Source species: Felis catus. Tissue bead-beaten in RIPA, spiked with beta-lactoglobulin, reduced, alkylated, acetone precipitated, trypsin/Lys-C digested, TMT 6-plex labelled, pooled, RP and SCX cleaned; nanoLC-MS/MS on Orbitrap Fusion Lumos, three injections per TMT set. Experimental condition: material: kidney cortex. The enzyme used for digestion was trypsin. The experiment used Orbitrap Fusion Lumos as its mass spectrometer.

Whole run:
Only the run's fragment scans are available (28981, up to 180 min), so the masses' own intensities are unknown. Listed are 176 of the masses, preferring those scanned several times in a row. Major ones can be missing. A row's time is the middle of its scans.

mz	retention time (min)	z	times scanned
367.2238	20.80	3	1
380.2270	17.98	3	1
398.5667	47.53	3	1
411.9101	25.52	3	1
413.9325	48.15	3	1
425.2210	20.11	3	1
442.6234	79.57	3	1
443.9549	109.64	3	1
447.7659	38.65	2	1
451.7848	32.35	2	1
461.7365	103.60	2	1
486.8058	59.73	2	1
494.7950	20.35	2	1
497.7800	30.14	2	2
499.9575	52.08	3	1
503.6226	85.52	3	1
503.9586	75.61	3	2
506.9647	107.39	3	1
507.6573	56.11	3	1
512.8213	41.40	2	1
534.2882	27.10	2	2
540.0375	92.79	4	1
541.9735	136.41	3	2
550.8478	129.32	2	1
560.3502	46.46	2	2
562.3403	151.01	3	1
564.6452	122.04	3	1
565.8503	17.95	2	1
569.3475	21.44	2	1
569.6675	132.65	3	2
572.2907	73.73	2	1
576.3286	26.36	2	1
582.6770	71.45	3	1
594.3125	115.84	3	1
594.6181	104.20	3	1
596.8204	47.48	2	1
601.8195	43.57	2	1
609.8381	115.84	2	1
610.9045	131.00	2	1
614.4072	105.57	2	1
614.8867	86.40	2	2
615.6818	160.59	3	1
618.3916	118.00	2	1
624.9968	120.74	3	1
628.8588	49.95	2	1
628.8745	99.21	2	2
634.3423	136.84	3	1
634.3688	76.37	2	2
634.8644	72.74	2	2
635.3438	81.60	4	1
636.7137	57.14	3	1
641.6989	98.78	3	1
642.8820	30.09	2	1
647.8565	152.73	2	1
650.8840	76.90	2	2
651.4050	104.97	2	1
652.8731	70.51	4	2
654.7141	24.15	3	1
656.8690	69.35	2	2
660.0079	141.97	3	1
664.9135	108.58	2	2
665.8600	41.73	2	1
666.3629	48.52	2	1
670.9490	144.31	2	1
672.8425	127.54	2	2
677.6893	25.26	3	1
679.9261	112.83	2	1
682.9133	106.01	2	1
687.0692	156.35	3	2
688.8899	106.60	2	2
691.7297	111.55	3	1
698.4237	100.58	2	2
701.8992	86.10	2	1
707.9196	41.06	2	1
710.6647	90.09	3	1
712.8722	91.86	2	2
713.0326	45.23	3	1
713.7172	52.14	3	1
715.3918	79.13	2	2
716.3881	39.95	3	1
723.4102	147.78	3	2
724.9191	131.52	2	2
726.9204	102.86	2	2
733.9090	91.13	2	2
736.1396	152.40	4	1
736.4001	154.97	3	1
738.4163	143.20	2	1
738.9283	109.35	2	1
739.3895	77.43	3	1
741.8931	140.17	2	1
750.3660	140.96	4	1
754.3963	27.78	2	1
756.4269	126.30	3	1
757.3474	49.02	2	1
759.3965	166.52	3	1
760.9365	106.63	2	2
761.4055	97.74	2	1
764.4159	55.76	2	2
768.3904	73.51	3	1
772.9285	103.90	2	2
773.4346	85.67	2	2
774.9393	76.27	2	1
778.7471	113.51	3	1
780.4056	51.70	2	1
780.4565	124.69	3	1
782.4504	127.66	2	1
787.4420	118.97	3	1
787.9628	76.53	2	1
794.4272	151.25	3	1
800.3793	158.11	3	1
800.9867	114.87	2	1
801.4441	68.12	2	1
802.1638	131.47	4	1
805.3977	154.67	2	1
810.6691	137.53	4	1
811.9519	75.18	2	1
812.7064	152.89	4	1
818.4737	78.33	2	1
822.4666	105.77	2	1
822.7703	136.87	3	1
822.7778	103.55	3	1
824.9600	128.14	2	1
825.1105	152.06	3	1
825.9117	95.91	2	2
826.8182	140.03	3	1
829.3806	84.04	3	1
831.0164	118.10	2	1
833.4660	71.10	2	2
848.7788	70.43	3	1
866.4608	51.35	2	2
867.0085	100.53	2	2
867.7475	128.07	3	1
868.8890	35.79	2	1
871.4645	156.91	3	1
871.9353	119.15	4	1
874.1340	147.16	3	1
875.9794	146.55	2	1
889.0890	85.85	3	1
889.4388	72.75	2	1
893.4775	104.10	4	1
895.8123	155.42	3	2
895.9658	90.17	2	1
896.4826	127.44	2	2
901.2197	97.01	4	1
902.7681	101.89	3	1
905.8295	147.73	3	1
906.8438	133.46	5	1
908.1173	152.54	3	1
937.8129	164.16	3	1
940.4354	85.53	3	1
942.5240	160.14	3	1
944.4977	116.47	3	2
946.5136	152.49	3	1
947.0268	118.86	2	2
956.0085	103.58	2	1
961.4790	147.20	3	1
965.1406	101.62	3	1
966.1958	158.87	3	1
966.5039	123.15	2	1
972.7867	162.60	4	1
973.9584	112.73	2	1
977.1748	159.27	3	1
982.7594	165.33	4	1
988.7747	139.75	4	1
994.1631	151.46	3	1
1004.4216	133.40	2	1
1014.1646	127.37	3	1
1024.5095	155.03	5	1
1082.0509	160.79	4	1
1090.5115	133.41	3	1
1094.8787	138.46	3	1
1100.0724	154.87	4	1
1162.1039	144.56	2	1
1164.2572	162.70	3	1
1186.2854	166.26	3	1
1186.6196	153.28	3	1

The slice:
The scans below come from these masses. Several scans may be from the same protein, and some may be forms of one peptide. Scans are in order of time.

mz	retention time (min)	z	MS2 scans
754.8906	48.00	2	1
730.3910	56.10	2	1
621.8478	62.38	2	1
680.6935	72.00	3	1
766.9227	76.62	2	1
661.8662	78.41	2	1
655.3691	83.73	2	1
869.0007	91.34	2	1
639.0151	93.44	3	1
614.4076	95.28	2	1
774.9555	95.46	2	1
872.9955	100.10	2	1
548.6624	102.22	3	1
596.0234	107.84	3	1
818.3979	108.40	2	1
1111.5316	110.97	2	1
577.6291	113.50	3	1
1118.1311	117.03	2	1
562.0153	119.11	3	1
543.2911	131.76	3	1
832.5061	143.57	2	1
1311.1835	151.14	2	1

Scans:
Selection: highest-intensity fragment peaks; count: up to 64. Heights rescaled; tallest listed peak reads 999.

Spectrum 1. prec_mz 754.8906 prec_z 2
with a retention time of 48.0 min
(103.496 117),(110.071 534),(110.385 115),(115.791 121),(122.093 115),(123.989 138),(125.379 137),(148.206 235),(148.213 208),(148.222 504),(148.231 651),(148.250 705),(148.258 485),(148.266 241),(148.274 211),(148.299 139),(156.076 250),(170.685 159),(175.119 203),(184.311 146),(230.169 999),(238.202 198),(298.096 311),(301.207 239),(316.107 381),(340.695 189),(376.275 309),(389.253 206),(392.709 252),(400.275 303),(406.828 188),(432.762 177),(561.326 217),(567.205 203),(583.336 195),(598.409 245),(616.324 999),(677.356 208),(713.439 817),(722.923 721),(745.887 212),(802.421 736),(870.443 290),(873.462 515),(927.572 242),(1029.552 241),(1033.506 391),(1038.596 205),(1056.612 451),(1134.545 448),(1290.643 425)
Interpretation: [+229.1629]-AVVVDITEHC[+57.0215]H - 0.99
From: Copper transport protein (SLC31A1, A0ABI7XK67)
Fragment ions:
(103.496 117) (?),(110.071 534) (immonium H),(110.385 115) (?),(115.791 121) (?),(122.093 115) (?),(123.989 138) (?),(125.379 137) (?),(148.206 235) (?),(148.213 208) (?),(148.222 504) (?),(148.231 651) (?),(148.250 705) (?),(148.258 485) (?),(148.266 241) (?),(148.274 211) (?),(148.299 139) (?),(156.076 250) (y1),(170.685 159) (?),(175.119 203) (?),(184.311 146) (?),(230.169 999) (cleaved tag),(238.202 198) (?),(298.096 311) (y2-H2O),(301.207 239) (b1),(316.107 381) (y2),(340.695 189) (?),(376.275 309) (?),(389.253 206) (?),(392.709 252) (?),(400.275 303) (b2),(406.828 188) (?),(432.762 177) (?),(561.326 217) (?),(567.205 203) (?),(583.336 195) (?),(598.409 245) (b4),(616.324 999) (?),(677.356 208) (b10++),(713.439 817) (b5),(722.923 721) (?),(745.887 212) (precursor-H2O++),(802.421 736) (?),(870.443 290) (?),(873.462 515) (?),(927.572 242) (b7),(1029.552 241) (?),(1033.506 391) (?),(1038.596 205) (b8-H2O),(1056.612 451) (b8),(1134.545 448) (?),(1290.643 425) (?)

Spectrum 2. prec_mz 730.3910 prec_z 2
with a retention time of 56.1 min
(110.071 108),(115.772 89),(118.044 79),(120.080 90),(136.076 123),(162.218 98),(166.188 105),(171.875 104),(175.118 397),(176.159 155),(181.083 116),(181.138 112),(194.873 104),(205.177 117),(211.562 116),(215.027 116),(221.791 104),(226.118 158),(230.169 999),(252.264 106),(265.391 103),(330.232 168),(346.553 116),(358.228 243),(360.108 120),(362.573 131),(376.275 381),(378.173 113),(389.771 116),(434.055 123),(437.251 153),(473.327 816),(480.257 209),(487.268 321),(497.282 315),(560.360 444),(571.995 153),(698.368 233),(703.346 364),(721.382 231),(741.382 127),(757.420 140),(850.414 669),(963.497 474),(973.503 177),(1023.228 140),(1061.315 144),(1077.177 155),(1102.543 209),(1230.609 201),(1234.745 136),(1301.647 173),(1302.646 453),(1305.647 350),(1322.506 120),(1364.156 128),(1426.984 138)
Interpretation: [+229.1629]-QESEFLPPAGR - 0.99
From: Protein transport protein Sec31A (SEC31A, A0ABI7YDC4)
Fragment ions:
(110.071 108) (?),(115.772 89) (?),(118.044 79) (?),(120.080 90) (immonium F),(136.076 123) (?),(162.218 98) (?),(166.188 105) (?),(171.875 104) (?),(175.118 397) (y1),(176.159 155) (?),(181.083 116) (?),(181.138 112) (?),(194.873 104) (?),(205.177 117) (?),(211.562 116) (?),(215.027 116) (?),(221.791 104) (?),(226.118 158) (int(PAG)),(230.169 999) (cleaved tag),(252.264 106) (?),(265.391 103) (?),(330.232 168) (a1),(346.553 116) (?),(358.228 243) (b1),(360.108 120) (?),(362.573 131) (?),(376.275 381) (?),(378.173 113) (?),(389.771 116) (?),(434.055 123) (?),(437.251 153) (?),(473.327 816) (?),(480.257 209) (y5-NH3),(487.268 321) (b2),(497.282 315) (y5),(560.360 444) (?),(571.995 153) (?),(698.368 233) (?),(703.346 364) (b4),(721.382 231) (precursor-H2O++),(741.382 127) (?),(757.420 140) (?),(850.414 669) (b5),(963.497 474) (b6),(973.503 177) (y9),(1023.228 140) (?),(1061.315 144) (?),(1077.177 155) (?),(1102.543 209) (y10),(1230.609 201) (?),(1234.745 136) (?),(1301.647 173) (?),(1302.646 453) (?),(1305.647 350) (?),(1322.506 120) (?),(1364.156 128) (?),(1426.984 138) (?)

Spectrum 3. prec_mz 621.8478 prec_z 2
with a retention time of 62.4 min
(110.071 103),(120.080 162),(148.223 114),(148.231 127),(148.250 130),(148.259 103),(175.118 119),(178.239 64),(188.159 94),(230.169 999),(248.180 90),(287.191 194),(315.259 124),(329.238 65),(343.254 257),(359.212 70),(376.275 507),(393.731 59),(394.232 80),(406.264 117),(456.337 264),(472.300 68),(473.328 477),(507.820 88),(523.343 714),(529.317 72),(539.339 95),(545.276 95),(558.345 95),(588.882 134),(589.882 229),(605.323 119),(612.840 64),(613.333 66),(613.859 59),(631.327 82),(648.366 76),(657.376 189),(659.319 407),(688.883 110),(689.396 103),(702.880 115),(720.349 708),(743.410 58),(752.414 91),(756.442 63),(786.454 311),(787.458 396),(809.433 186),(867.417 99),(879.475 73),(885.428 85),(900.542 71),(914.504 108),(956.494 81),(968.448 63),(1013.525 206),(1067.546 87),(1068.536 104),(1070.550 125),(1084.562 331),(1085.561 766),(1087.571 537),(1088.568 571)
Interpretation: [+229.1629]-GFGNDFK[+229.1629] - 0.99
From: Beta-hexosaminidase (HEXA, G4XSV9)
Fragment ions:
(110.071 103) (?),(120.080 162) (immonium F),(148.223 114) (?),(148.231 127) (?),(148.250 130) (?),(148.259 103) (?),(175.118 119) (?),(178.239 64) (?),(188.159 94) (?),(230.169 999) (cleaved tag),(248.180 90) (?),(287.191 194) (b1),(315.259 124) (?),(329.238 65) (?),(343.254 257) (?),(359.212 70) (?),(376.275 507) (y1),(393.731 59) (?),(394.232 80) (?),(406.264 117) (a2),(456.337 264) (?),(472.300 68) (?),(473.328 477) (?),(507.820 88) (?),(523.343 714) (y2),(529.317 72) (?),(539.339 95) (?),(545.276 95) (?),(558.345 95) (?),(588.882 134) (?),(589.882 229) (?),(605.323 119) (b4),(612.840 64) (precursor-H2O++),(613.333 66) (precursor-NH3++),(613.859 59) (?),(631.327 82) (?),(648.366 76) (?),(657.376 189) (?),(659.319 407) (?),(688.883 110) (?),(689.396 103) (?),(702.880 115) (?),(720.349 708) (b5),(743.410 58) (?),(752.414 91) (y4),(756.442 63) (?),(786.454 311) (?),(787.458 396) (?),(809.433 186) (y5),(867.417 99) (b6),(879.475 73) (?),(885.428 85) (?),(900.542 71) (?),(914.504 108) (?),(956.494 81) (y6),(968.448 63) (?),(1013.525 206) (?),(1067.546 87) (?),(1068.536 104) (?),(1070.550 125) (?),(1084.562 331) (?),(1085.561 766) (?),(1087.571 537) (?),(1088.568 571) (?)

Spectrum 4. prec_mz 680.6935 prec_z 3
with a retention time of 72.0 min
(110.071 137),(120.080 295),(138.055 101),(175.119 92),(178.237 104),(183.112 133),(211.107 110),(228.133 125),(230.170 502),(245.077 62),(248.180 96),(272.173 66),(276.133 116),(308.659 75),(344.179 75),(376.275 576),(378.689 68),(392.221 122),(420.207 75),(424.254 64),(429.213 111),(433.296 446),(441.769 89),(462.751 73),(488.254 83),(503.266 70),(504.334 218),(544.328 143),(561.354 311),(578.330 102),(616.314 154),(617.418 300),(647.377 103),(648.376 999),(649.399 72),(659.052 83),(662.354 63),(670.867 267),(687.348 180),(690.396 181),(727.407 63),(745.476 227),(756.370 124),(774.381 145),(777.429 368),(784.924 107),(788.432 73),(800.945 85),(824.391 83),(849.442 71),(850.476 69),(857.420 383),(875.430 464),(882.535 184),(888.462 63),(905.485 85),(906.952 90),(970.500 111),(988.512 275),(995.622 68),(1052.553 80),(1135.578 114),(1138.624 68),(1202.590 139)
Interpretation: [+229.1629]-EEQASTIFQSEQGK[+229.1629] - 0.99
From: Solute carrier family 12 member 3 (SLC12A3, A0ABI7W2V1)
Fragment ions:
(110.071 137) (?),(120.080 295) (immonium F),(138.055 101) (?),(175.119 92) (?),(178.237 104) (?),(183.112 133) (?),(211.107 110) (?),(228.133 125) (?),(230.170 502) (cleaved tag),(245.077 62) (?),(248.180 96) (?),(272.173 66) (?),(276.133 116) (int(FQ)),(308.659 75) (?),(344.179 75) (?),(376.275 576) (y1),(378.689 68) (?),(392.221 122) (?),(420.207 75) (?),(424.254 64) (?),(429.213 111) (?),(433.296 446) (y2),(441.769 89) (?),(462.751 73) (?),(488.254 83) (b2),(503.266 70) (?),(504.334 218) (?),(544.328 143) (y3-NH3),(561.354 311) (y3),(578.330 102) (?),(616.314 154) (b3),(617.418 300) (?),(647.377 103) (?),(648.376 999) (?),(649.399 72) (?),(659.052 83) (?),(662.354 63) (?),(670.867 267) (?),(687.348 180) (b4),(690.396 181) (y4),(727.407 63) (?),(745.476 227) (?),(756.370 124) (b5-H2O),(774.381 145) (b5),(777.429 368) (y5),(784.924 107) (?),(788.432 73) (?),(800.945 85) (?),(824.391 83) (?),(849.442 71) (?),(850.476 69) (?),(857.420 383) (b6-H2O),(875.430 464) (b6),(882.535 184) (?),(888.462 63) (y6-NH3),(905.485 85) (y6),(906.952 90) (?),(970.500 111) (b7-H2O),(988.512 275) (b7),(995.622 68) (?),(1052.553 80) (y7),(1135.578 114) (b8),(1138.624 68) (?),(1202.590 139) (?)

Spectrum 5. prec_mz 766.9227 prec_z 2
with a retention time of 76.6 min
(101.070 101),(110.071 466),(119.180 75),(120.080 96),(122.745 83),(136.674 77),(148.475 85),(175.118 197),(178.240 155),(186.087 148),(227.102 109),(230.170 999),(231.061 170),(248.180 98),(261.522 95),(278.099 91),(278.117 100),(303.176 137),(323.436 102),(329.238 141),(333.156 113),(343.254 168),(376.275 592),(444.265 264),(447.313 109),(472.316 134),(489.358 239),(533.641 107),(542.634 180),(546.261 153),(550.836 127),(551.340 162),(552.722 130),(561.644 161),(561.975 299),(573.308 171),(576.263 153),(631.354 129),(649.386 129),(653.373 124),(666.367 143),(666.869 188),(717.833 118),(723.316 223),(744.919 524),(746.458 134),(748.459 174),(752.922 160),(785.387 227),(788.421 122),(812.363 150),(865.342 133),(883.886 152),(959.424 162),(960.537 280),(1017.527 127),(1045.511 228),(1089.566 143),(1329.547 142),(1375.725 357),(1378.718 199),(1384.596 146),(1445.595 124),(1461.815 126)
Interpretation: [+229.1629]-VDEPDVC[+57.0215]IK[+229.1629] - 0.99
From: Protein transport protein Sec31A (SEC31A, A0ABI7YDC4)
Fragment ions:
(101.070 101) (?),(110.071 466) (?),(119.180 75) (?),(120.080 96) (?),(122.745 83) (?),(136.674 77) (?),(148.475 85) (?),(175.118 197) (?),(178.240 155) (?),(186.087 148) (?),(227.102 109) (?),(230.170 999) (cleaved tag),(231.061 170) (?),(248.180 98) (?),(261.522 95) (?),(278.099 91) (?),(278.117 100) (?),(303.176 137) (?),(323.436 102) (?),(329.238 141) (b1),(333.156 113) (?),(343.254 168) (?),(376.275 592) (y1),(444.265 264) (b2),(447.313 109) (?),(472.316 134) (?),(489.358 239) (y2),(533.641 107) (?),(542.634 180) (?),(546.261 153) (?),(550.836 127) (?),(551.340 162) (?),(552.722 130) (?),(561.644 161) (?),(561.975 299) (?),(573.308 171) (b3),(576.263 153) (?),(631.354 129) (?),(649.386 129) (y3),(653.373 124) (?),(666.367 143) (?),(666.869 188) (?),(717.833 118) (?),(723.316 223) (?),(744.919 524) (?),(746.458 134) (?),(748.459 174) (y4),(752.922 160) (?),(785.387 227) (b5),(788.421 122) (?),(812.363 150) (?),(865.342 133) (?),(883.886 152) (?),(959.424 162) (?),(960.537 280) (y6),(1017.527 127) (?),(1045.511 228) (?),(1089.566 143) (?),(1329.547 142) (?),(1375.725 357) (?),(1378.718 199) (?),(1384.596 146) (?),(1445.595 124) (?),(1461.815 126) (?)
Looks chimeric with: [+229.1629]-GC[+57.0215]EVIQEIK[+229.1629], 2+, precursor 767.44. Ions: 576.263 [b3], 746.458 [y4], 788.421 [b5], 1045.511 [b7]

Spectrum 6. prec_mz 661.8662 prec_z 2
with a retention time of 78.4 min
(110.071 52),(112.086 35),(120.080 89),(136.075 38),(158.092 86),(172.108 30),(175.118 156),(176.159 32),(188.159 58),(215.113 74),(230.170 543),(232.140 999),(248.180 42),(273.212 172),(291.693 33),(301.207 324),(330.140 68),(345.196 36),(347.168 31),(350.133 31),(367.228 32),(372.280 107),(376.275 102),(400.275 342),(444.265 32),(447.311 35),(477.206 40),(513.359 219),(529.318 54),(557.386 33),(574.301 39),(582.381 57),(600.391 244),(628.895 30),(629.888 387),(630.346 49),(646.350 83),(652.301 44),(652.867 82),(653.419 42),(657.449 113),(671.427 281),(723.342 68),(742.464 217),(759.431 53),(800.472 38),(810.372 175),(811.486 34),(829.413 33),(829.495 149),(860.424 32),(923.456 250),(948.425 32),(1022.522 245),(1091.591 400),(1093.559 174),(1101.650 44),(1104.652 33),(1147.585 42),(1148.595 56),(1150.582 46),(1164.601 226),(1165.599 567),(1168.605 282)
Interpretation: [+229.1629]-AVLSAASFDGR - 0.99
From: Protein transport protein Sec31A (SEC31A, A0ABI7YDC4)
Fragment ions:
(110.071 52) (?),(112.086 35) (immonium R-NH3),(120.080 89) (immonium F),(136.075 38) (?),(158.092 86) (y1-NH3),(172.108 30) (?),(175.118 156) (y1),(176.159 32) (?),(188.159 58) (?),(215.113 74) (y2-NH3),(230.170 543) (cleaved tag),(232.140 999) (y2),(248.180 42) (?),(273.212 172) (a1),(291.693 33) (?),(301.207 324) (b1),(330.140 68) (y3-NH3),(345.196 36) (?),(347.168 31) (y3),(350.133 31) (int(SFD)),(367.228 32) (?),(372.280 107) (a2),(376.275 102) (?),(400.275 342) (b2),(444.265 32) (?),(447.311 35) (?),(477.206 40) (y4-NH3),(513.359 219) (b3),(529.318 54) (?),(557.386 33) (?),(574.301 39) (?),(582.381 57) (b4-H2O),(600.391 244) (b4),(628.895 30) (?),(629.888 387) (?),(630.346 49) (?),(646.350 83) (?),(652.301 44) (y6),(652.867 82) (?),(653.419 42) (b5-H2O),(657.449 113) (?),(671.427 281) (b5),(723.342 68) (y7),(742.464 217) (b6),(759.431 53) (?),(800.472 38) (?),(810.372 175) (y8),(811.486 34) (b7-H2O),(829.413 33) (?),(829.495 149) (b7),(860.424 32) (?),(923.456 250) (y9),(948.425 32) (?),(1022.522 245) (y10),(1091.591 400) (b9),(1093.559 174) (?),(1101.650 44) (?),(1104.652 33) (?),(1147.585 42) (?),(1148.595 56) (?),(1150.582 46) (?),(1164.601 226) (?),(1165.599 567) (?),(1168.605 282) (?)

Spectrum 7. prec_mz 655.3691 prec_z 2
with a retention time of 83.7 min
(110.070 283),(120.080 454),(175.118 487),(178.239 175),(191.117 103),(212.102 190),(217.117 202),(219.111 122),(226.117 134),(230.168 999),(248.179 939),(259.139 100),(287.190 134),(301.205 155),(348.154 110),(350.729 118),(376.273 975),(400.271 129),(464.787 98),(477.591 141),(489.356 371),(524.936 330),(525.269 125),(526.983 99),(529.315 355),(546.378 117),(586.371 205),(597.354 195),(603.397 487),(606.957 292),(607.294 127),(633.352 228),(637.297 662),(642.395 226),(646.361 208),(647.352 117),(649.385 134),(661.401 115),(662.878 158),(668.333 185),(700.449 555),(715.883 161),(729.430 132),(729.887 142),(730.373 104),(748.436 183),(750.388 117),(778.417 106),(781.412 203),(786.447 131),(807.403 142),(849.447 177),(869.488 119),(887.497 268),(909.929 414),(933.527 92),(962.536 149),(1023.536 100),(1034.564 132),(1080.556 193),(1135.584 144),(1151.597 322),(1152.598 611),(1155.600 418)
Interpretation: [+229.1629]-GLEISGTFTR - 0.99
From: a variant or close relative of AP complex subunit beta (AP2B1, A0ABI7YT77)
Fragment ions:
(110.070 283) (?),(120.080 454) (immonium F),(175.118 487) (y1),(178.239 175) (?),(191.117 103) (?),(212.102 190) (?),(217.117 202) (?),(219.111 122) (?),(226.117 134) (?),(230.168 999) (cleaved tag),(248.179 939) (?),(259.139 100) (y2-NH3),(287.190 134) (b1),(301.205 155) (?),(348.154 110) (?),(350.729 118) (?),(376.273 975) (?),(400.271 129) (b2),(464.787 98) (?),(477.591 141) (?),(489.356 371) (?),(524.936 330) (?),(525.269 125) (?),(526.983 99) (?),(529.315 355) (b3),(546.378 117) (?),(586.371 205) (?),(597.354 195) (?),(603.397 487) (?),(606.957 292) (?),(607.294 127) (?),(633.352 228) (?),(637.297 662) (?),(642.395 226) (b4),(646.361 208) (precursor-H2O++),(647.352 117) (?),(649.385 134) (?),(661.401 115) (?),(662.878 158) (?),(668.333 185) (y6),(700.449 555) (?),(715.883 161) (?),(729.430 132) (b5),(729.887 142) (?),(730.373 104) (?),(748.436 183) (?),(750.388 117) (?),(778.417 106) (?),(781.412 203) (y7),(786.447 131) (b6),(807.403 142) (?),(849.447 177) (?),(869.488 119) (b7-H2O),(887.497 268) (b7),(909.929 414) (?),(933.527 92) (?),(962.536 149) (?),(1023.536 100) (y9),(1034.564 132) (b8),(1080.556 193) (?),(1135.584 144) (?),(1151.597 322) (?),(1152.598 611) (?),(1155.600 418) (?)

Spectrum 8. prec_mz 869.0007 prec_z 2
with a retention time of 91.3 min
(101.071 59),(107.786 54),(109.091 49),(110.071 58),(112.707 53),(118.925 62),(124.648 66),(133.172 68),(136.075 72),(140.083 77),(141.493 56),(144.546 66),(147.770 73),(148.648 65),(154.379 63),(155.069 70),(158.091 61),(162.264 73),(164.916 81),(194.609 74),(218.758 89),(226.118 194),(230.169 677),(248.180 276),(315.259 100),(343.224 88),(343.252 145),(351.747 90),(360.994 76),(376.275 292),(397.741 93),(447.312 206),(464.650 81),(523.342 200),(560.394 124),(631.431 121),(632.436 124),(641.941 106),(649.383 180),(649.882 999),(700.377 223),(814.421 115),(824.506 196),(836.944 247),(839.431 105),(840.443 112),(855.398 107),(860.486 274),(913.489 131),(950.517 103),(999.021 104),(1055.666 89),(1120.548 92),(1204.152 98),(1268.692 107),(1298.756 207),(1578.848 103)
Interpretation: [+229.1629]-LQNN[+0.9840]NVYTIAK[+229.1629] - 0.65; alternatively [+229.1629]-LQN[+0.9840]NNVYTIAK[+229.1629] - 0.25; alternatively [+229.1629]-LQ[+0.9840]NNNVYTIAK[+229.1629] - 0.05
Localization is not certain.
From: AP complex subunit beta (AP2B1, A0ABI7YT77)
Fragment ions (top candidate):
(101.071 59) (immonium Q),(107.786 54) (?),(109.091 49) (?),(110.071 58) (?),(112.707 53) (?),(118.925 62) (?),(124.648 66) (?),(133.172 68) (?),(136.075 72) (immonium Y),(140.083 77) (?),(141.493 56) (?),(144.546 66) (?),(147.770 73) (?),(148.648 65) (?),(154.379 63) (?),(155.069 70) (?),(158.091 61) (?),(162.264 73) (?),(164.916 81) (?),(194.609 74) (?),(218.758 89) (?),(226.118 194) (?),(230.169 677) (cleaved tag),(248.180 276) (?),(315.259 100) (a1),(343.224 88) (?),(343.252 145) (b1),(351.747 90) (?),(360.994 76) (?),(376.275 292) (y1),(397.741 93) (?),(447.312 206) (y2),(464.650 81) (?),(523.342 200) (?),(560.394 124) (y3),(631.431 121) (?),(632.436 124) (?),(641.941 106) (?),(649.383 180) (?),(649.882 999) (?),(700.377 223) (b4),(814.421 115) (b5),(824.506 196) (y5),(836.944 247) (?),(839.431 105) (?),(840.443 112) (?),(855.398 107) (?),(860.486 274) (precursor-NH3++),(913.489 131) (b6),(950.517 103) (?),(999.021 104) (?),(1055.666 89) (?),(1120.548 92) (?),(1204.152 98) (?),(1268.692 107) (?),(1298.756 207) (?),(1578.848 103) (?)

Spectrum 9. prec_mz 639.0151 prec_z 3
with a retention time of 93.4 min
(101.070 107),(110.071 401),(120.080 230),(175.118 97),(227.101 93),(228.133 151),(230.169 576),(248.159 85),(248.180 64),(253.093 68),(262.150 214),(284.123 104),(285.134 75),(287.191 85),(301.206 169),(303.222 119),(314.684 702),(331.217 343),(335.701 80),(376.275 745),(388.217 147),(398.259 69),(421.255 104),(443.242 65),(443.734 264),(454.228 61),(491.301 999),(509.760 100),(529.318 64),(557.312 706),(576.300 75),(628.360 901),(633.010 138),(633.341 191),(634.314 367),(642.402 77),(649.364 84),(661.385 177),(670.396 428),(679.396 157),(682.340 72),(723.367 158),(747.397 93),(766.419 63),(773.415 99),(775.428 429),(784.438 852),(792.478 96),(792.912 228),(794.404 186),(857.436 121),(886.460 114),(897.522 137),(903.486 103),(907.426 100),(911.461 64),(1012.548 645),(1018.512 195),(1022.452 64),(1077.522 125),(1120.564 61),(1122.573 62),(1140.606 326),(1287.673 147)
Interpretation: [+229.1629]-TPELNLDQFHDK[+229.1629] - 0.99
From: Calnexin (CANX, A0ABI7ZKC6)
Fragment ions:
(101.070 107) (immonium Q),(110.071 401) (immonium H),(120.080 230) (immonium F),(175.118 97) (?),(227.101 93) (int(PE)),(228.133 151) (int(LN)),(230.169 576) (cleaved tag),(248.159 85) (?),(248.180 64) (?),(253.093 68) (int(HD)),(262.150 214) (?),(284.123 104) (?),(285.134 75) (int(FH)),(287.191 85) (?),(301.206 169) (?),(303.222 119) (a1),(314.684 702) (y3++),(331.217 343) (b1),(335.701 80) (?),(376.275 745) (y1),(388.217 147) (y4++),(398.259 69) (?),(421.255 104) (?),(443.242 65) (y5-H2O++),(443.734 264) (y5-NH3++),(454.228 61) (int(PELN)),(491.301 999) (y2),(509.760 100) (y6++),(529.318 64) (a3),(557.312 706) (b3),(576.300 75) (?),(628.360 901) (y3),(633.010 138) (precursor-H2O+++),(633.341 191) (precursor-NH3+++),(634.314 367) (?),(642.402 77) (a4),(649.364 84) (?),(661.385 177) (?),(670.396 428) (b4),(679.396 157) (?),(682.340 72) (int(PELNLD)),(723.367 158) (?),(747.397 93) (?),(766.419 63) (?),(773.415 99) (?),(775.428 429) (y4),(784.438 852) (b5),(792.478 96) (?),(792.912 228) (y11++),(794.404 186) (?),(857.436 121) (?),(886.460 114) (y5-NH3),(897.522 137) (b6),(903.486 103) (y5),(907.426 100) (?),(911.461 64) (?),(1012.548 645) (b7),(1018.512 195) (y6),(1022.452 64) (?),(1077.522 125) (?),(1120.564 61) (?),(1122.573 62) (?),(1140.606 326) (b8),(1287.673 147) (b9)

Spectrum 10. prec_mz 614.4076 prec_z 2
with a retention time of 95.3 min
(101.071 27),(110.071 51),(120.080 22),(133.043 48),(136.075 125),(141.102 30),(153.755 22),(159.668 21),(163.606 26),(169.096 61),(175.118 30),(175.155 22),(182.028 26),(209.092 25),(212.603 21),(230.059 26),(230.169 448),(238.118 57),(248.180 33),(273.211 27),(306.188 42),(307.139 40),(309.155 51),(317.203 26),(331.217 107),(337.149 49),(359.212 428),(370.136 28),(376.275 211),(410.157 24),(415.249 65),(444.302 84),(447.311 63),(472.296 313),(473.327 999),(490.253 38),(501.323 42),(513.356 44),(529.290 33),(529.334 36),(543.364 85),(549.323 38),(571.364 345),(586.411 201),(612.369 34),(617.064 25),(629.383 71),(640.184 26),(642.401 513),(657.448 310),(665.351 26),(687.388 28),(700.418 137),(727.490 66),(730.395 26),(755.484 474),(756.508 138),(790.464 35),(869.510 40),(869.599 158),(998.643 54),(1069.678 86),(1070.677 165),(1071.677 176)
Interpretation: [+229.1629]-ELVALPK[+229.1629] - 0.99
From: Leucine rich repeat containing 59 (LRRC59, A0ABI8ADK7)
Fragment ions:
(101.071 27) (?),(110.071 51) (?),(120.080 22) (?),(133.043 48) (?),(136.075 125) (?),(141.102 30) (?),(153.755 22) (?),(159.668 21) (?),(163.606 26) (?),(169.096 61) (?),(175.118 30) (?),(175.155 22) (?),(182.028 26) (?),(209.092 25) (?),(212.603 21) (?),(230.059 26) (?),(230.169 448) (cleaved tag),(238.118 57) (?),(248.180 33) (?),(273.211 27) (?),(306.188 42) (?),(307.139 40) (?),(309.155 51) (?),(317.203 26) (?),(331.217 107) (a1),(337.149 49) (?),(359.212 428) (b1),(370.136 28) (?),(376.275 211) (y1),(410.157 24) (?),(415.249 65) (?),(444.302 84) (a2),(447.311 63) (?),(472.296 313) (b2),(473.327 999) (y2),(490.253 38) (?),(501.323 42) (?),(513.356 44) (?),(529.290 33) (?),(529.334 36) (?),(543.364 85) (a3),(549.323 38) (?),(571.364 345) (b3),(586.411 201) (y3),(612.369 34) (?),(617.064 25) (?),(629.383 71) (?),(640.184 26) (?),(642.401 513) (b4),(657.448 310) (y4),(665.351 26) (?),(687.388 28) (?),(700.418 137) (?),(727.490 66) (a5),(730.395 26) (?),(755.484 474) (b5),(756.508 138) (?),(790.464 35) (?),(869.510 40) (?),(869.599 158) (y6),(998.643 54) (?),(1069.678 86) (?),(1070.677 165) (?),(1071.677 176) (?)

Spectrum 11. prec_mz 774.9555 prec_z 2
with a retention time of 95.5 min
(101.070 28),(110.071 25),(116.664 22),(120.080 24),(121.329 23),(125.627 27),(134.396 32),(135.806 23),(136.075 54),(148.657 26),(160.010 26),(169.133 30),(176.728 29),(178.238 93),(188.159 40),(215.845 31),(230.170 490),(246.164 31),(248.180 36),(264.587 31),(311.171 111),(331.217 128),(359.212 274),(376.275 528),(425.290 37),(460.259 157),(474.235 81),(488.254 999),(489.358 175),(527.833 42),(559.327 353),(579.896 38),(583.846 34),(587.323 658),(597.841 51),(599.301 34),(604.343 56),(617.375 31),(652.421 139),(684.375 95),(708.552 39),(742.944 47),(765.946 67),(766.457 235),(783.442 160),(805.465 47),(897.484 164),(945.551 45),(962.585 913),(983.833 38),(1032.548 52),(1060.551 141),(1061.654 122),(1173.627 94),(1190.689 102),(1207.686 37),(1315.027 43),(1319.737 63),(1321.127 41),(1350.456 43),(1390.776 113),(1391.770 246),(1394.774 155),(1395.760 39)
Interpretation: [+229.1629]-EEVPVNYLK[+229.1629] - 0.99
From: Beta-hexosaminidase (HEXA, G4XSV9)
Fragment ions:
(101.070 28) (?),(110.071 25) (?),(116.664 22) (?),(120.080 24) (?),(121.329 23) (?),(125.627 27) (?),(134.396 32) (?),(135.806 23) (?),(136.075 54) (immonium Y),(148.657 26) (?),(160.010 26) (?),(169.133 30) (?),(176.728 29) (?),(178.238 93) (?),(188.159 40) (?),(215.845 31) (?),(230.170 490) (cleaved tag),(246.164 31) (?),(248.180 36) (?),(264.587 31) (?),(311.171 111) (int(PVN)),(331.217 128) (a1),(359.212 274) (b1),(376.275 528) (y1),(425.290 37) (?),(460.259 157) (a2),(474.235 81) (int(PVNY)),(488.254 999) (b2),(489.358 175) (y2),(527.833 42) (?),(559.327 353) (a3),(579.896 38) (?),(583.846 34) (?),(587.323 658) (b3),(597.841 51) (?),(599.301 34) (?),(604.343 56) (?),(617.375 31) (?),(652.421 139) (y3),(684.375 95) (b4),(708.552 39) (?),(742.944 47) (?),(765.946 67) (precursor-H2O++),(766.457 235) (y4),(783.442 160) (b5),(805.465 47) (?),(897.484 164) (b6),(945.551 45) (y6-NH3),(962.585 913) (y6),(983.833 38) (?),(1032.548 52) (a7),(1060.551 141) (b7),(1061.654 122) (y7),(1173.627 94) (b8),(1190.689 102) (y8),(1207.686 37) (?),(1315.027 43) (?),(1319.737 63) (?),(1321.127 41) (?),(1350.456 43) (?),(1390.776 113) (?),(1391.770 246) (?),(1394.774 155) (?),(1395.760 39) (?)

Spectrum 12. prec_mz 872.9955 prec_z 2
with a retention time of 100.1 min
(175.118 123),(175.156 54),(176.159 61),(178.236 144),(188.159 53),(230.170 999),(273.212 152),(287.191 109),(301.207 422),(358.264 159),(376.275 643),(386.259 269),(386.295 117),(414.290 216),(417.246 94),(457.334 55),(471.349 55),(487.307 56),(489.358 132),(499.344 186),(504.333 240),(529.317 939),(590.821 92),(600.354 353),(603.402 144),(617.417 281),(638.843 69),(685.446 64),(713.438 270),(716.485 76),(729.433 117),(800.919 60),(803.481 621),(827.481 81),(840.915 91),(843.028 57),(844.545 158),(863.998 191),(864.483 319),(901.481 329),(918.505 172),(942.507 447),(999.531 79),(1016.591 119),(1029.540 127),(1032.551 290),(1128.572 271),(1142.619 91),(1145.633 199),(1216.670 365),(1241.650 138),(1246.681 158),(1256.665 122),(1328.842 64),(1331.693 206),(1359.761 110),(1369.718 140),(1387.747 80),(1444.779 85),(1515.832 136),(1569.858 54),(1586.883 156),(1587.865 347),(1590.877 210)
Interpretation: [+229.1629]-AIDALNDGELQK[+229.1629] - 0.99
From: STI1 domain-containing protein (ST13, A0ABI8ABR4)
Fragment ions:
(175.118 123) (?),(175.156 54) (?),(176.159 61) (?),(178.236 144) (?),(188.159 53) (?),(230.170 999) (cleaved tag),(273.212 152) (a1),(287.191 109) (?),(301.207 422) (b1),(358.264 159) (y1-H2O),(376.275 643) (y1),(386.259 269) (?),(386.295 117) (a2),(414.290 216) (b2),(417.246 94) (?),(457.334 55) (?),(471.349 55) (?),(487.307 56) (y2-NH3),(489.358 132) (?),(499.344 186) (?),(504.333 240) (y2),(529.317 939) (b3),(590.821 92) (?),(600.354 353) (b4),(603.402 144) (?),(617.417 281) (y3),(638.843 69) (?),(685.446 64) (a5),(713.438 270) (b5),(716.485 76) (?),(729.433 117) (y4-NH3),(800.919 60) (?),(803.481 621) (y5),(827.481 81) (b6),(840.915 91) (?),(843.028 57) (?),(844.545 158) (?),(863.998 191) (?),(864.483 319) (precursor-NH3++),(901.481 329) (y6-NH3),(918.505 172) (y6),(942.507 447) (b7),(999.531 79) (b8),(1016.591 119) (?),(1029.540 127) (?),(1032.551 290) (y7),(1128.572 271) (b9),(1142.619 91) (?),(1145.633 199) (y8),(1216.670 365) (y9),(1241.650 138) (b10),(1246.681 158) (?),(1256.665 122) (?),(1328.842 64) (?),(1331.693 206) (y10),(1359.761 110) (?),(1369.718 140) (b11),(1387.747 80) (?),(1444.779 85) (y11),(1515.832 136) (?),(1569.858 54) (?),(1586.883 156) (?),(1587.865 347) (?),(1590.877 210) (?)

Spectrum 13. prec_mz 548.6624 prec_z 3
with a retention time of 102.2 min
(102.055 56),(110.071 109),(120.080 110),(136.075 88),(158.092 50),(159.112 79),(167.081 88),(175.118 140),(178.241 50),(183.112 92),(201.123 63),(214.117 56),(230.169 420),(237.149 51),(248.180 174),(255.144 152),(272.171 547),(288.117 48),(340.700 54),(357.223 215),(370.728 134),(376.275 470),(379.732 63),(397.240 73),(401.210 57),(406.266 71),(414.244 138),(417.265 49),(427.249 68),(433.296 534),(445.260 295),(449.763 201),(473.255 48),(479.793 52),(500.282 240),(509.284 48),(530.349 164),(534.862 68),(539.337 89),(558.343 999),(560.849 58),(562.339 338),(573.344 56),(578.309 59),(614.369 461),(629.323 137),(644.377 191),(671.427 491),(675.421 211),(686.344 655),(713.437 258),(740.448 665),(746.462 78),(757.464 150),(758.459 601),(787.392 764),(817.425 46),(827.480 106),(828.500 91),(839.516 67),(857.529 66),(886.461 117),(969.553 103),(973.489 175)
Interpretation: [+229.1629]-SSPLVNAALEGK[+229.1629] - 0.99
From: VWFA domain-containing protein (VWA8, A0ABI7Y807)
Fragment ions:
(102.055 56) (immonium E),(110.071 109) (?),(120.080 110) (?),(136.075 88) (?),(158.092 50) (?),(159.112 79) (?),(167.081 88) (?),(175.118 140) (?),(178.241 50) (?),(183.112 92) (?),(201.123 63) (?),(214.117 56) (?),(230.169 420) (cleaved tag),(237.149 51) (?),(248.180 174) (?),(255.144 152) (?),(272.171 547) (?),(288.117 48) (?),(340.700 54) (?),(357.223 215) (?),(370.728 134) (?),(376.275 470) (y1),(379.732 63) (?),(397.240 73) (int(SPLV)),(401.210 57) (?),(406.266 71) (?),(414.244 138) (?),(417.265 49) (?),(427.249 68) (?),(433.296 534) (y2),(445.260 295) (?),(449.763 201) (?),(473.255 48) (?),(479.793 52) (?),(500.282 240) (?),(509.284 48) (?),(530.349 164) (?),(534.862 68) (?),(539.337 89) (?),(558.343 999) (?),(560.849 58) (?),(562.339 338) (y3),(573.344 56) (?),(578.309 59) (?),(614.369 461) (b4),(629.323 137) (?),(644.377 191) (?),(671.427 491) (?),(675.421 211) (y4),(686.344 655) (?),(713.437 258) (b5),(740.448 665) (?),(746.462 78) (y5),(757.464 150) (?),(758.459 601) (?),(787.392 764) (?),(817.425 46) (?),(827.480 106) (b6),(828.500 91) (?),(839.516 67) (?),(857.529 66) (?),(886.461 117) (?),(969.553 103) (b8),(973.489 175) (?)

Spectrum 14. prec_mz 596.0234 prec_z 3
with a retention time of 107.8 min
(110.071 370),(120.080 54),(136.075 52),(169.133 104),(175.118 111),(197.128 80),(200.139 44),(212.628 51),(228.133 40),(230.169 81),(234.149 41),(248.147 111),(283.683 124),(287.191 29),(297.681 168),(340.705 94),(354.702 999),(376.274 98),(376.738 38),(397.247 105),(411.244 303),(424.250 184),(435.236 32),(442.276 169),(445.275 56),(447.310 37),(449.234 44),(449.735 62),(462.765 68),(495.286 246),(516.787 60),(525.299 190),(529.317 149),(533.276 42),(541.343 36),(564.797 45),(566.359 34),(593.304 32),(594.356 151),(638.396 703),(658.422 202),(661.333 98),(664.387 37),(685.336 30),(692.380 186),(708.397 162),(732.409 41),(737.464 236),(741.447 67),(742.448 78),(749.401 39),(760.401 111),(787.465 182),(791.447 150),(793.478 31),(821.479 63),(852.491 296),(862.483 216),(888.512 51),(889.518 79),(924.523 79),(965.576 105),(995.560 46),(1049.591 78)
Interpretation: [+229.1629]-GHAVNLLDVPVPVAR - 0.99
From: Dynamin-1-like protein (A0ABI7Y544)
Fragment ions:
(110.071 370) (immonium H),(120.080 54) (?),(136.075 52) (?),(169.133 104) (int(VP-CO)),(175.118 111) (y1),(197.128 80) (int(VP)),(200.139 44) (int(NL-CO)),(212.628 51) (b2++),(228.133 40) (int(NL)),(230.169 81) (cleaved tag),(234.149 41) (?),(248.147 111) (b3++),(283.683 124) (?),(287.191 29) (b1),(297.681 168) (b4++),(340.705 94) (?),(354.702 999) (b5++),(376.274 98) (?),(376.738 38) (?),(397.247 105) (?),(411.244 303) (b6++),(424.250 184) (b2),(435.236 32) (?),(442.276 169) (y4),(445.275 56) (?),(447.310 37) (?),(449.234 44) (?),(449.735 62) (?),(462.765 68) (?),(495.286 246) (b3),(516.787 60) (b8-NH3++),(525.299 190) (b8++),(529.317 149) (?),(533.276 42) (?),(541.343 36) (y5),(564.797 45) (?),(566.359 34) (a4),(593.304 32) (?),(594.356 151) (b4),(638.396 703) (y6),(658.422 202) (?),(661.333 98) (?),(664.387 37) (?),(685.336 30) (?),(692.380 186) (?),(708.397 162) (b5),(732.409 41) (?),(737.464 236) (y7),(741.447 67) (?),(742.448 78) (?),(749.401 39) (?),(760.401 111) (?),(787.465 182) (?),(791.447 150) (?),(793.478 31) (?),(821.479 63) (b6),(852.491 296) (y8),(862.483 216) (?),(888.512 51) (?),(889.518 79) (?),(924.523 79) (?),(965.576 105) (y9),(995.560 46) (?),(1049.591 78) (b8)

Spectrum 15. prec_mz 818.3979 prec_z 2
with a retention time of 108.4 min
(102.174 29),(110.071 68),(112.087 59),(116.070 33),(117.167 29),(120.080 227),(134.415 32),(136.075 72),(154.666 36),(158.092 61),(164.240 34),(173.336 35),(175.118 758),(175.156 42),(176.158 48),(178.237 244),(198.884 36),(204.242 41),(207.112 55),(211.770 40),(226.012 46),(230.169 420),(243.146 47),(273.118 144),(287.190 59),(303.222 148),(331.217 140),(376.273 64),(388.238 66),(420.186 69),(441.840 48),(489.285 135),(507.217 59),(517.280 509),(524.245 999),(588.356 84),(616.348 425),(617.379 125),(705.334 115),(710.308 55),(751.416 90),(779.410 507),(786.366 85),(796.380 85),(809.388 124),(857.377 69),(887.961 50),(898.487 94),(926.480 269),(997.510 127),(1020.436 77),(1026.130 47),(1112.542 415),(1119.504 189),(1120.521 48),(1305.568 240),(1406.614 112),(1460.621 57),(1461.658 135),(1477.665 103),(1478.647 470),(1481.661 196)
Interpretation: [+229.1629]-TGEVYFADSFDR - 0.99
From: Calnexin (CANX, A0ABI7ZKC6)
Fragment ions:
(102.174 29) (?),(110.071 68) (?),(112.087 59) (immonium R-NH3),(116.070 33) (?),(117.167 29) (?),(120.080 227) (immonium F),(134.415 32) (?),(136.075 72) (immonium Y),(154.666 36) (?),(158.092 61) (y1-NH3),(164.240 34) (?),(173.336 35) (?),(175.118 758) (y1),(175.156 42) (?),(176.158 48) (?),(178.237 244) (?),(198.884 36) (?),(204.242 41) (?),(207.112 55) (?),(211.770 40) (?),(226.012 46) (?),(230.169 420) (cleaved tag),(243.146 47) (?),(273.118 144) (y2-NH3),(287.190 59) (?),(303.222 148) (a1),(331.217 140) (b1),(376.273 64) (?),(388.238 66) (b2),(420.186 69) (y3-NH3),(441.840 48) (?),(489.285 135) (a3),(507.217 59) (y4-NH3),(517.280 509) (b3),(524.245 999) (y4),(588.356 84) (a4),(616.348 425) (b4),(617.379 125) (?),(705.334 115) (?),(710.308 55) (y6),(751.416 90) (a5),(779.410 507) (b5),(786.366 85) (?),(796.380 85) (?),(809.388 124) (precursor-H2O++),(857.377 69) (y7),(887.961 50) (?),(898.487 94) (a6),(926.480 269) (b6),(997.510 127) (b7),(1020.436 77) (y8),(1026.130 47) (?),(1112.542 415) (b8),(1119.504 189) (y9),(1120.521 48) (?),(1305.568 240) (y11),(1406.614 112) (?),(1460.621 57) (?),(1461.658 135) (b11),(1477.665 103) (?),(1478.647 470) (?),(1481.661 196) (?)

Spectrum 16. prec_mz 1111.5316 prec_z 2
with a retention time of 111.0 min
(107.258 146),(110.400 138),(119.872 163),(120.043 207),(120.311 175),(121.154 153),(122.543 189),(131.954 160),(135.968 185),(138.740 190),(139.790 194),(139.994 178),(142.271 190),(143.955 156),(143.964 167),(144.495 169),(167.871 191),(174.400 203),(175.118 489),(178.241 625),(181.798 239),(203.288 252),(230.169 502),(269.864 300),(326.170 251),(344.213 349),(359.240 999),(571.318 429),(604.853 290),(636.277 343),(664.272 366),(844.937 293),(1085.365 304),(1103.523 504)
Interpretation: [+229.1629]-NC[+57.0215]C[+57.0215]LTNTGC[+57.0215]EVLPDALR - 0.90
From: Ribonuclease inhibitor (RNH1, A0ABI7W5Q9)
Fragment ions:
(107.258 146) (?),(110.400 138) (?),(119.872 163) (?),(120.043 207) (?),(120.311 175) (?),(121.154 153) (?),(122.543 189) (?),(131.954 160) (?),(135.968 185) (?),(138.740 190) (?),(139.790 194) (?),(139.994 178) (?),(142.271 190) (?),(143.955 156) (?),(143.964 167) (?),(144.495 169) (?),(167.871 191) (?),(174.400 203) (?),(175.118 489) (y1),(178.241 625) (?),(181.798 239) (?),(203.288 252) (?),(230.169 502) (cleaved tag),(269.864 300) (?),(326.170 251) (int(LPD)),(344.213 349) (b1),(359.240 999) (y3),(571.318 429) (y5),(604.853 290) (?),(636.277 343) (a3),(664.272 366) (b3),(844.937 293) (?),(1085.365 304) (?),(1103.523 504) (?)

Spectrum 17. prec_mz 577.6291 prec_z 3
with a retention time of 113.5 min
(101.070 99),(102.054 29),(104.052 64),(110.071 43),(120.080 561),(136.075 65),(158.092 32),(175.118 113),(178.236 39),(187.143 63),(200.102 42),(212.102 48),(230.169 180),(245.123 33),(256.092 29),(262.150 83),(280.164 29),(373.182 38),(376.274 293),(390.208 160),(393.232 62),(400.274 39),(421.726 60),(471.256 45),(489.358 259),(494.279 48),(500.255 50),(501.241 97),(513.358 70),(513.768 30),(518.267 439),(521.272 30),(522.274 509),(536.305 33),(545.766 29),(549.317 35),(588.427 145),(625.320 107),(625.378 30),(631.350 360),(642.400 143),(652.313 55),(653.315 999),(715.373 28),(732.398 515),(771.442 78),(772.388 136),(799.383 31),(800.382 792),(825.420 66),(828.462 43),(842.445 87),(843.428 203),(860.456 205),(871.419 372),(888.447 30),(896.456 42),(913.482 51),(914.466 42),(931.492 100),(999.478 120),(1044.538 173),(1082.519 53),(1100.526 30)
Interpretation: [+229.1629]-YEMFAQTLQQSR - 0.99
From: Transitional endoplasmic reticulum ATPase (VCP, A0ABI7XMA1)
Fragment ions:
(101.070 99) (immonium Q),(102.054 29) (immonium E),(104.052 64) (immonium M),(110.071 43) (?),(120.080 561) (immonium F),(136.075 65) (immonium Y),(158.092 32) (y1-NH3),(175.118 113) (y1),(178.236 39) (?),(187.143 63) (?),(200.102 42) (int(AQ)),(212.102 48) (?),(230.169 180) (cleaved tag),(245.123 33) (y2-NH3),(256.092 29) (?),(262.150 83) (y2),(280.164 29) (?),(373.182 38) (y3-NH3),(376.274 293) (?),(390.208 160) (y3),(393.232 62) (b1),(400.274 39) (?),(421.726 60) (y7-H2O++),(471.256 45) (int(QTLQ)),(489.358 259) (?),(494.279 48) (a2),(500.255 50) (y4-H2O),(501.241 97) (y4-NH3),(513.358 70) (?),(513.768 30) (?),(518.267 439) (y4),(521.272 30) (?),(522.274 509) (b2),(536.305 33) (?),(545.766 29) (?),(549.317 35) (?),(588.427 145) (?),(625.320 107) (a3),(625.378 30) (?),(631.350 360) (y5),(642.400 143) (?),(652.313 55) (?),(653.315 999) (b3),(715.373 28) (y6-NH3),(732.398 515) (y6),(771.442 78) (?),(772.388 136) (a4),(799.383 31) (?),(800.382 792) (b4),(825.420 66) (?),(828.462 43) (?),(842.445 87) (y7-H2O),(843.428 203) (y7-NH3),(860.456 205) (y7),(871.419 372) (b5),(888.447 30) (?),(896.456 42) (?),(913.482 51) (y8-H2O),(914.466 42) (y8-NH3),(931.492 100) (y8),(999.478 120) (b6),(1044.538 173) (?),(1082.519 53) (b7-H2O),(1100.526 30) (b7)

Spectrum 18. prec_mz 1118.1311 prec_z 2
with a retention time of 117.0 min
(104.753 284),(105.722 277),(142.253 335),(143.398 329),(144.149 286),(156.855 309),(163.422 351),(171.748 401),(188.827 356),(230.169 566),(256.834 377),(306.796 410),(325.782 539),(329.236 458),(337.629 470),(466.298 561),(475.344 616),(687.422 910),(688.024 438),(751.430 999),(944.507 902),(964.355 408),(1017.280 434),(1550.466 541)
Interpretation: [+229.1629]-VHLGDVISIQPC[+57.0215]PDVK[+229.1629] - 0.90
From: Transitional endoplasmic reticulum ATPase (VCP, A0ABI7XMA1)
Fragment ions:
(104.753 284) (?),(105.722 277) (?),(142.253 335) (?),(143.398 329) (?),(144.149 286) (?),(156.855 309) (?),(163.422 351) (?),(171.748 401) (?),(188.827 356) (?),(230.169 566) (cleaved tag),(256.834 377) (?),(306.796 410) (?),(325.782 539) (?),(329.236 458) (b1),(337.629 470) (?),(466.298 561) (b2),(475.344 616) (y2),(687.422 910) (y4),(688.024 438) (?),(751.430 999) (b5),(944.507 902) (y6),(964.355 408) (?),(1017.280 434) (?),(1550.466 541) (?)

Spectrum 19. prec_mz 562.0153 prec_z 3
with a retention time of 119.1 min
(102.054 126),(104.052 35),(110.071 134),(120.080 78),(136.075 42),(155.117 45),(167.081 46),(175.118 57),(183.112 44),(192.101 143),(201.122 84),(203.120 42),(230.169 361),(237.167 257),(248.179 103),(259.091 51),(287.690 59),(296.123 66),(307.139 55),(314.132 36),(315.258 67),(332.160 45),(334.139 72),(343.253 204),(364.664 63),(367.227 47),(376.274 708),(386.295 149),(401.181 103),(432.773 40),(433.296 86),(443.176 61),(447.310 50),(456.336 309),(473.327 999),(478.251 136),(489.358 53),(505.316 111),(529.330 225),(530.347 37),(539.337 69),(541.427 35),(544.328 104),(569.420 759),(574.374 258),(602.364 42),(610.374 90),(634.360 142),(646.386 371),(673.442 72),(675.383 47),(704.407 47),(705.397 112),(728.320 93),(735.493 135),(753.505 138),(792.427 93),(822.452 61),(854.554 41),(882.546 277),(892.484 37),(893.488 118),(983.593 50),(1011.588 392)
Interpretation: [+229.1629]-LILPSEEVTPK[+229.1629] - 0.99
From: VWFA domain-containing protein (VWA8, A0ABI7Y807)
Fragment ions:
(102.054 126) (immonium E),(104.052 35) (?),(110.071 134) (?),(120.080 78) (?),(136.075 42) (?),(155.117 45) (?),(167.081 46) (?),(175.118 57) (?),(183.112 44) (int(VT-H2O)),(192.101 143) (?),(201.122 84) (int(VT)),(203.120 42) (?),(230.169 361) (cleaved tag),(237.167 257) (y2++),(248.179 103) (?),(259.091 51) (int(EE)),(287.690 59) (y3++),(296.123 66) (int(PSE-H2O)),(307.139 55) (?),(314.132 36) (int(PSE)),(315.258 67) (a1),(332.160 45) (?),(334.139 72) (?),(343.253 204) (b1),(364.664 63) (?),(367.227 47) (?),(376.274 708) (y1),(386.295 149) (?),(401.181 103) (?),(432.773 40) (?),(433.296 86) (?),(443.176 61) (int(PSEE)),(447.310 50) (?),(456.336 309) (b2),(473.327 999) (y2),(478.251 136) (?),(489.358 53) (?),(505.316 111) (?),(529.330 225) (?),(530.347 37) (?),(539.337 69) (?),(541.427 35) (a3),(544.328 104) (?),(569.420 759) (b3),(574.374 258) (y3),(602.364 42) (?),(610.374 90) (?),(634.360 142) (?),(646.386 371) (?),(673.442 72) (y4),(675.383 47) (?),(704.407 47) (?),(705.397 112) (?),(728.320 93) (?),(735.493 135) (b5-H2O),(753.505 138) (b5),(792.427 93) (?),(822.452 61) (?),(854.554 41) (a6),(882.546 277) (b6),(892.484 37) (?),(893.488 118) (?),(983.593 50) (a7),(1011.588 392) (b7)

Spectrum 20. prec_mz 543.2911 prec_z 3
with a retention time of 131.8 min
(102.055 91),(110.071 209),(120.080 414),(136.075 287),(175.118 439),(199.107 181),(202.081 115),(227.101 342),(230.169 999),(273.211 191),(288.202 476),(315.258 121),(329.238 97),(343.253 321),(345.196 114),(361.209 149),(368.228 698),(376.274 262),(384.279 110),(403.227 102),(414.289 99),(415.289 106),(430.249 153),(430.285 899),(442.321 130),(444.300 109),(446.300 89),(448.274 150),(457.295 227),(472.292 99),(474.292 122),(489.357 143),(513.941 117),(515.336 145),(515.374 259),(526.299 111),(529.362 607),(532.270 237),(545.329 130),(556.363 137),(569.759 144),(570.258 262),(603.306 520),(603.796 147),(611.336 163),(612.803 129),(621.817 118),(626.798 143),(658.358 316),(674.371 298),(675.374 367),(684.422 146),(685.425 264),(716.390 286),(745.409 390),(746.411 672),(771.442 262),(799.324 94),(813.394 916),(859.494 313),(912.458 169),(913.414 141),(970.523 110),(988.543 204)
Interpretation: [+229.1629]-AFYSDVIAEDLR - 0.95
From: Solute carrier family 12 member 3 (SLC12A3, A0ABI7W2V1)
Fragment ions:
(102.055 91) (immonium E),(110.071 209) (?),(120.080 414) (immonium F),(136.075 287) (immonium Y),(175.118 439) (y1),(199.107 181) (?),(202.081 115) (?),(227.101 342) (?),(230.169 999) (cleaved tag),(273.211 191) (a1),(288.202 476) (y2),(315.258 121) (?),(329.238 97) (?),(343.253 321) (?),(345.196 114) (?),(361.209 149) (?),(368.228 698) (?),(376.274 262) (?),(384.279 110) (?),(403.227 102) (y3),(414.289 99) (?),(415.289 106) (?),(430.249 153) (?),(430.285 899) (?),(442.321 130) (?),(444.300 109) (?),(446.300 89) (?),(448.274 150) (b2),(457.295 227) (?),(472.292 99) (?),(474.292 122) (?),(489.357 143) (?),(513.941 117) (?),(515.336 145) (?),(515.374 259) (?),(526.299 111) (?),(529.362 607) (?),(532.270 237) (y4),(545.329 130) (?),(556.363 137) (?),(569.759 144) (?),(570.258 262) (?),(603.306 520) (y5),(603.796 147) (?),(611.336 163) (b3),(612.803 129) (?),(621.817 118) (?),(626.798 143) (?),(658.358 316) (?),(674.371 298) (?),(675.374 367) (?),(684.422 146) (?),(685.425 264) (?),(716.390 286) (y6),(745.409 390) (?),(746.411 672) (?),(771.442 262) (?),(799.324 94) (?),(813.394 916) (b5),(859.494 313) (?),(912.458 169) (b6),(913.414 141) (?),(970.523 110) (?),(988.543 204) (?)

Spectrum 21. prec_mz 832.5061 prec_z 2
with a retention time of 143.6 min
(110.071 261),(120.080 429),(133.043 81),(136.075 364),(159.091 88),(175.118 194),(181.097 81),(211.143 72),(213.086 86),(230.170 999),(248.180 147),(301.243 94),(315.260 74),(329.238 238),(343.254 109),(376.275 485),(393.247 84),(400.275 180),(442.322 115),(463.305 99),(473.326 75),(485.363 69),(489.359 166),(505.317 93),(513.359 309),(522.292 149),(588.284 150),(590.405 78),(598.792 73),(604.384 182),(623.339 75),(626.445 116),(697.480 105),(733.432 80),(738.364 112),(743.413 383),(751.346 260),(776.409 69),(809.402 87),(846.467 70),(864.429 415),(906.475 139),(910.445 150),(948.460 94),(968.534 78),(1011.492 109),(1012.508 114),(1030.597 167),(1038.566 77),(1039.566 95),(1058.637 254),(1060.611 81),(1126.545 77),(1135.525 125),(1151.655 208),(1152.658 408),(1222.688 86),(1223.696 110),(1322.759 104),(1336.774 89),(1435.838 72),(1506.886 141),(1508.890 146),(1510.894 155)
Interpretation: [+229.1629]-VLALASFEVEK[+229.1629] - 0.99
From: Beta-catenin-interacting ICAT domain-containing protein (LZIC, A0ABI8A655)
Fragment ions:
(110.071 261) (?),(120.080 429) (immonium F),(133.043 81) (?),(136.075 364) (?),(159.091 88) (?),(175.118 194) (?),(181.097 81) (?),(211.143 72) (?),(213.086 86) (?),(230.170 999) (cleaved tag),(248.180 147) (?),(301.243 94) (a1),(315.260 74) (?),(329.238 238) (b1),(343.254 109) (?),(376.275 485) (y1),(393.247 84) (?),(400.275 180) (?),(442.322 115) (b2),(463.305 99) (?),(473.326 75) (?),(485.363 69) (a3),(489.359 166) (?),(505.317 93) (y2),(513.359 309) (b3),(522.292 149) (?),(588.284 150) (?),(590.405 78) (?),(598.792 73) (?),(604.384 182) (y3),(623.339 75) (?),(626.445 116) (b4),(697.480 105) (b5),(733.432 80) (y4),(738.364 112) (?),(743.413 383) (?),(751.346 260) (?),(776.409 69) (?),(809.402 87) (?),(846.467 70) (?),(864.429 415) (?),(906.475 139) (?),(910.445 150) (?),(948.460 94) (?),(968.534 78) (?),(1011.492 109) (?),(1012.508 114) (?),(1030.597 167) (?),(1038.566 77) (y7),(1039.566 95) (y7 iso1),(1058.637 254) (?),(1060.611 81) (?),(1126.545 77) (?),(1135.525 125) (?),(1151.655 208) (y8),(1152.658 408) (?),(1222.688 86) (y9),(1223.696 110) (y9 iso1),(1322.759 104) (?),(1336.774 89) (?),(1435.838 72) (?),(1506.886 141) (?),(1508.890 146) (?),(1510.894 155) (?)

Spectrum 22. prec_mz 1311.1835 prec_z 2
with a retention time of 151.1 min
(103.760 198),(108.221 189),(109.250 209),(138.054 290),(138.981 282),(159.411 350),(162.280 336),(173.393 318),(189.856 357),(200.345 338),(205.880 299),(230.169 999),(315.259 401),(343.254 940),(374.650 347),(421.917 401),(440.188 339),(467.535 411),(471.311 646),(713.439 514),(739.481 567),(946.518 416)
Interpretation: [+229.1629]-LQLEYC[+57.0215]NLTAASC[+57.0215]EPLAAVLR - 0.60
From: Ribonuclease inhibitor (RNH1, A0ABI7W5Q9), if the peptide is right
Fragment ions:
(103.760 198) (?),(108.221 189) (?),(109.250 209) (?),(138.054 290) (?),(138.981 282) (?),(159.411 350) (?),(162.280 336) (?),(173.393 318) (?),(189.856 357) (?),(200.345 338) (?),(205.880 299) (?),(230.169 999) (cleaved tag),(315.259 401) (a1),(343.254 940) (b1),(374.650 347) (?),(421.917 401) (?),(440.188 339) (?),(467.535 411) (?),(471.311 646) (b2),(713.439 514) (b4),(739.481 567) (y7),(946.518 416) (?)

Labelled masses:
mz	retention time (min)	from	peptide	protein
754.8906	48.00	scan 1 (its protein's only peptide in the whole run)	[+229.1629]-AVVVDITEHC[+57.0215]H	SLC31A1 (rests on one peptide)
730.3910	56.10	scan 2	[+229.1629]-QESEFLPPAGR	SEC31A
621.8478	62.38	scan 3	[+229.1629]-GFGNDFK[+229.1629]	HEXA
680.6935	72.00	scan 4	[+229.1629]-EEQASTIFQSEQGK[+229.1629]	SLC12A3
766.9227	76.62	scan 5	[+229.1629]-VDEPDVC[+57.0215]IK[+229.1629]	SEC31A
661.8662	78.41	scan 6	[+229.1629]-AVLSAASFDGR	SEC31A
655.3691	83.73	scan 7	[+229.1629]-GLEISGTFTR	a variant or close relative of AP2B1
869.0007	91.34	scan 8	[+229.1629]-LQNN[+0.9840]NVYTIAK[+229.1629] (site uncertain)	AP2B1
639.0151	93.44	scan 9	[+229.1629]-TPELNLDQFHDK[+229.1629]	CANX
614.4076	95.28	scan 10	[+229.1629]-ELVALPK[+229.1629]	LRRC59
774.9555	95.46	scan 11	[+229.1629]-EEVPVNYLK[+229.1629]	HEXA
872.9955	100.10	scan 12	[+229.1629]-AIDALNDGELQK[+229.1629]	ST13
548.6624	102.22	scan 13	[+229.1629]-SSPLVNAALEGK[+229.1629]	VWA8
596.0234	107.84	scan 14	[+229.1629]-GHAVNLLDVPVPVAR	Dynamin-1-like protein (A0ABI7Y544)
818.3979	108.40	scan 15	[+229.1629]-TGEVYFADSFDR	CANX
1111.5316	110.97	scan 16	[+229.1629]-NC[+57.0215]C[+57.0215]LTNTGC[+57.0215]EVLPDALR	RNH1
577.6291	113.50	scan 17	[+229.1629]-YEMFAQTLQQSR	VCP
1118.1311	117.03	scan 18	[+229.1629]-VHLGDVISIQPC[+57.0215]PDVK[+229.1629]	VCP
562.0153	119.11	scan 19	[+229.1629]-LILPSEEVTPK[+229.1629]	VWA8
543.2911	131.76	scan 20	[+229.1629]-AFYSDVIAEDLR	SLC12A3
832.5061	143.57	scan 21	[+229.1629]-VLALASFEVEK[+229.1629]	LZIC
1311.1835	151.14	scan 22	[+229.1629]-LQLEYC[+57.0215]NLTAASC[+57.0215]EPLAAVLR (uncertain)	RNH1, if the peptide is right

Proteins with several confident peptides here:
- Scans 2, 5 and 6: 3 peptides of Protein transport protein Sec31A (SEC31A, A0ABI7YDC4). These scans cover residues 317-327, 511-519 and 523-533 of its 1195 residues.
- Scans 3 and 11: 2 peptides of Beta-hexosaminidase (HEXA, G4XSV9). These scans cover residues 343-349 and 394-402 of its 529 residues.
- Scans 4 and 20: 2 peptides of Solute carrier family 12 member 3 (SLC12A3, A0ABI7W2V1). These scans cover residues 707-718 and 828-841 of its 1034 residues.
- Scans 7 and 8: 2 peptides of AP complex subunit beta (AP2B1, A0ABI7YT77) or of its close relatives.
- Scans 9 and 15: 2 peptides of Calnexin (CANX, A0ABI7ZKC6). These scans cover residues 67-78 and 172-183 of its 553 residues.
- Scans 13 and 19: 2 peptides of VWFA domain-containing protein (VWA8, A0ABI7Y807). These scans cover residues 498-509 and 1205-1215 of its 1906 residues.
- Scans 17 and 18: 2 peptides of Transitional endoplasmic reticulum ATPase (VCP, A0ABI7XMA1). These scans cover residues 94-109 and 696-707 of its 747 residues.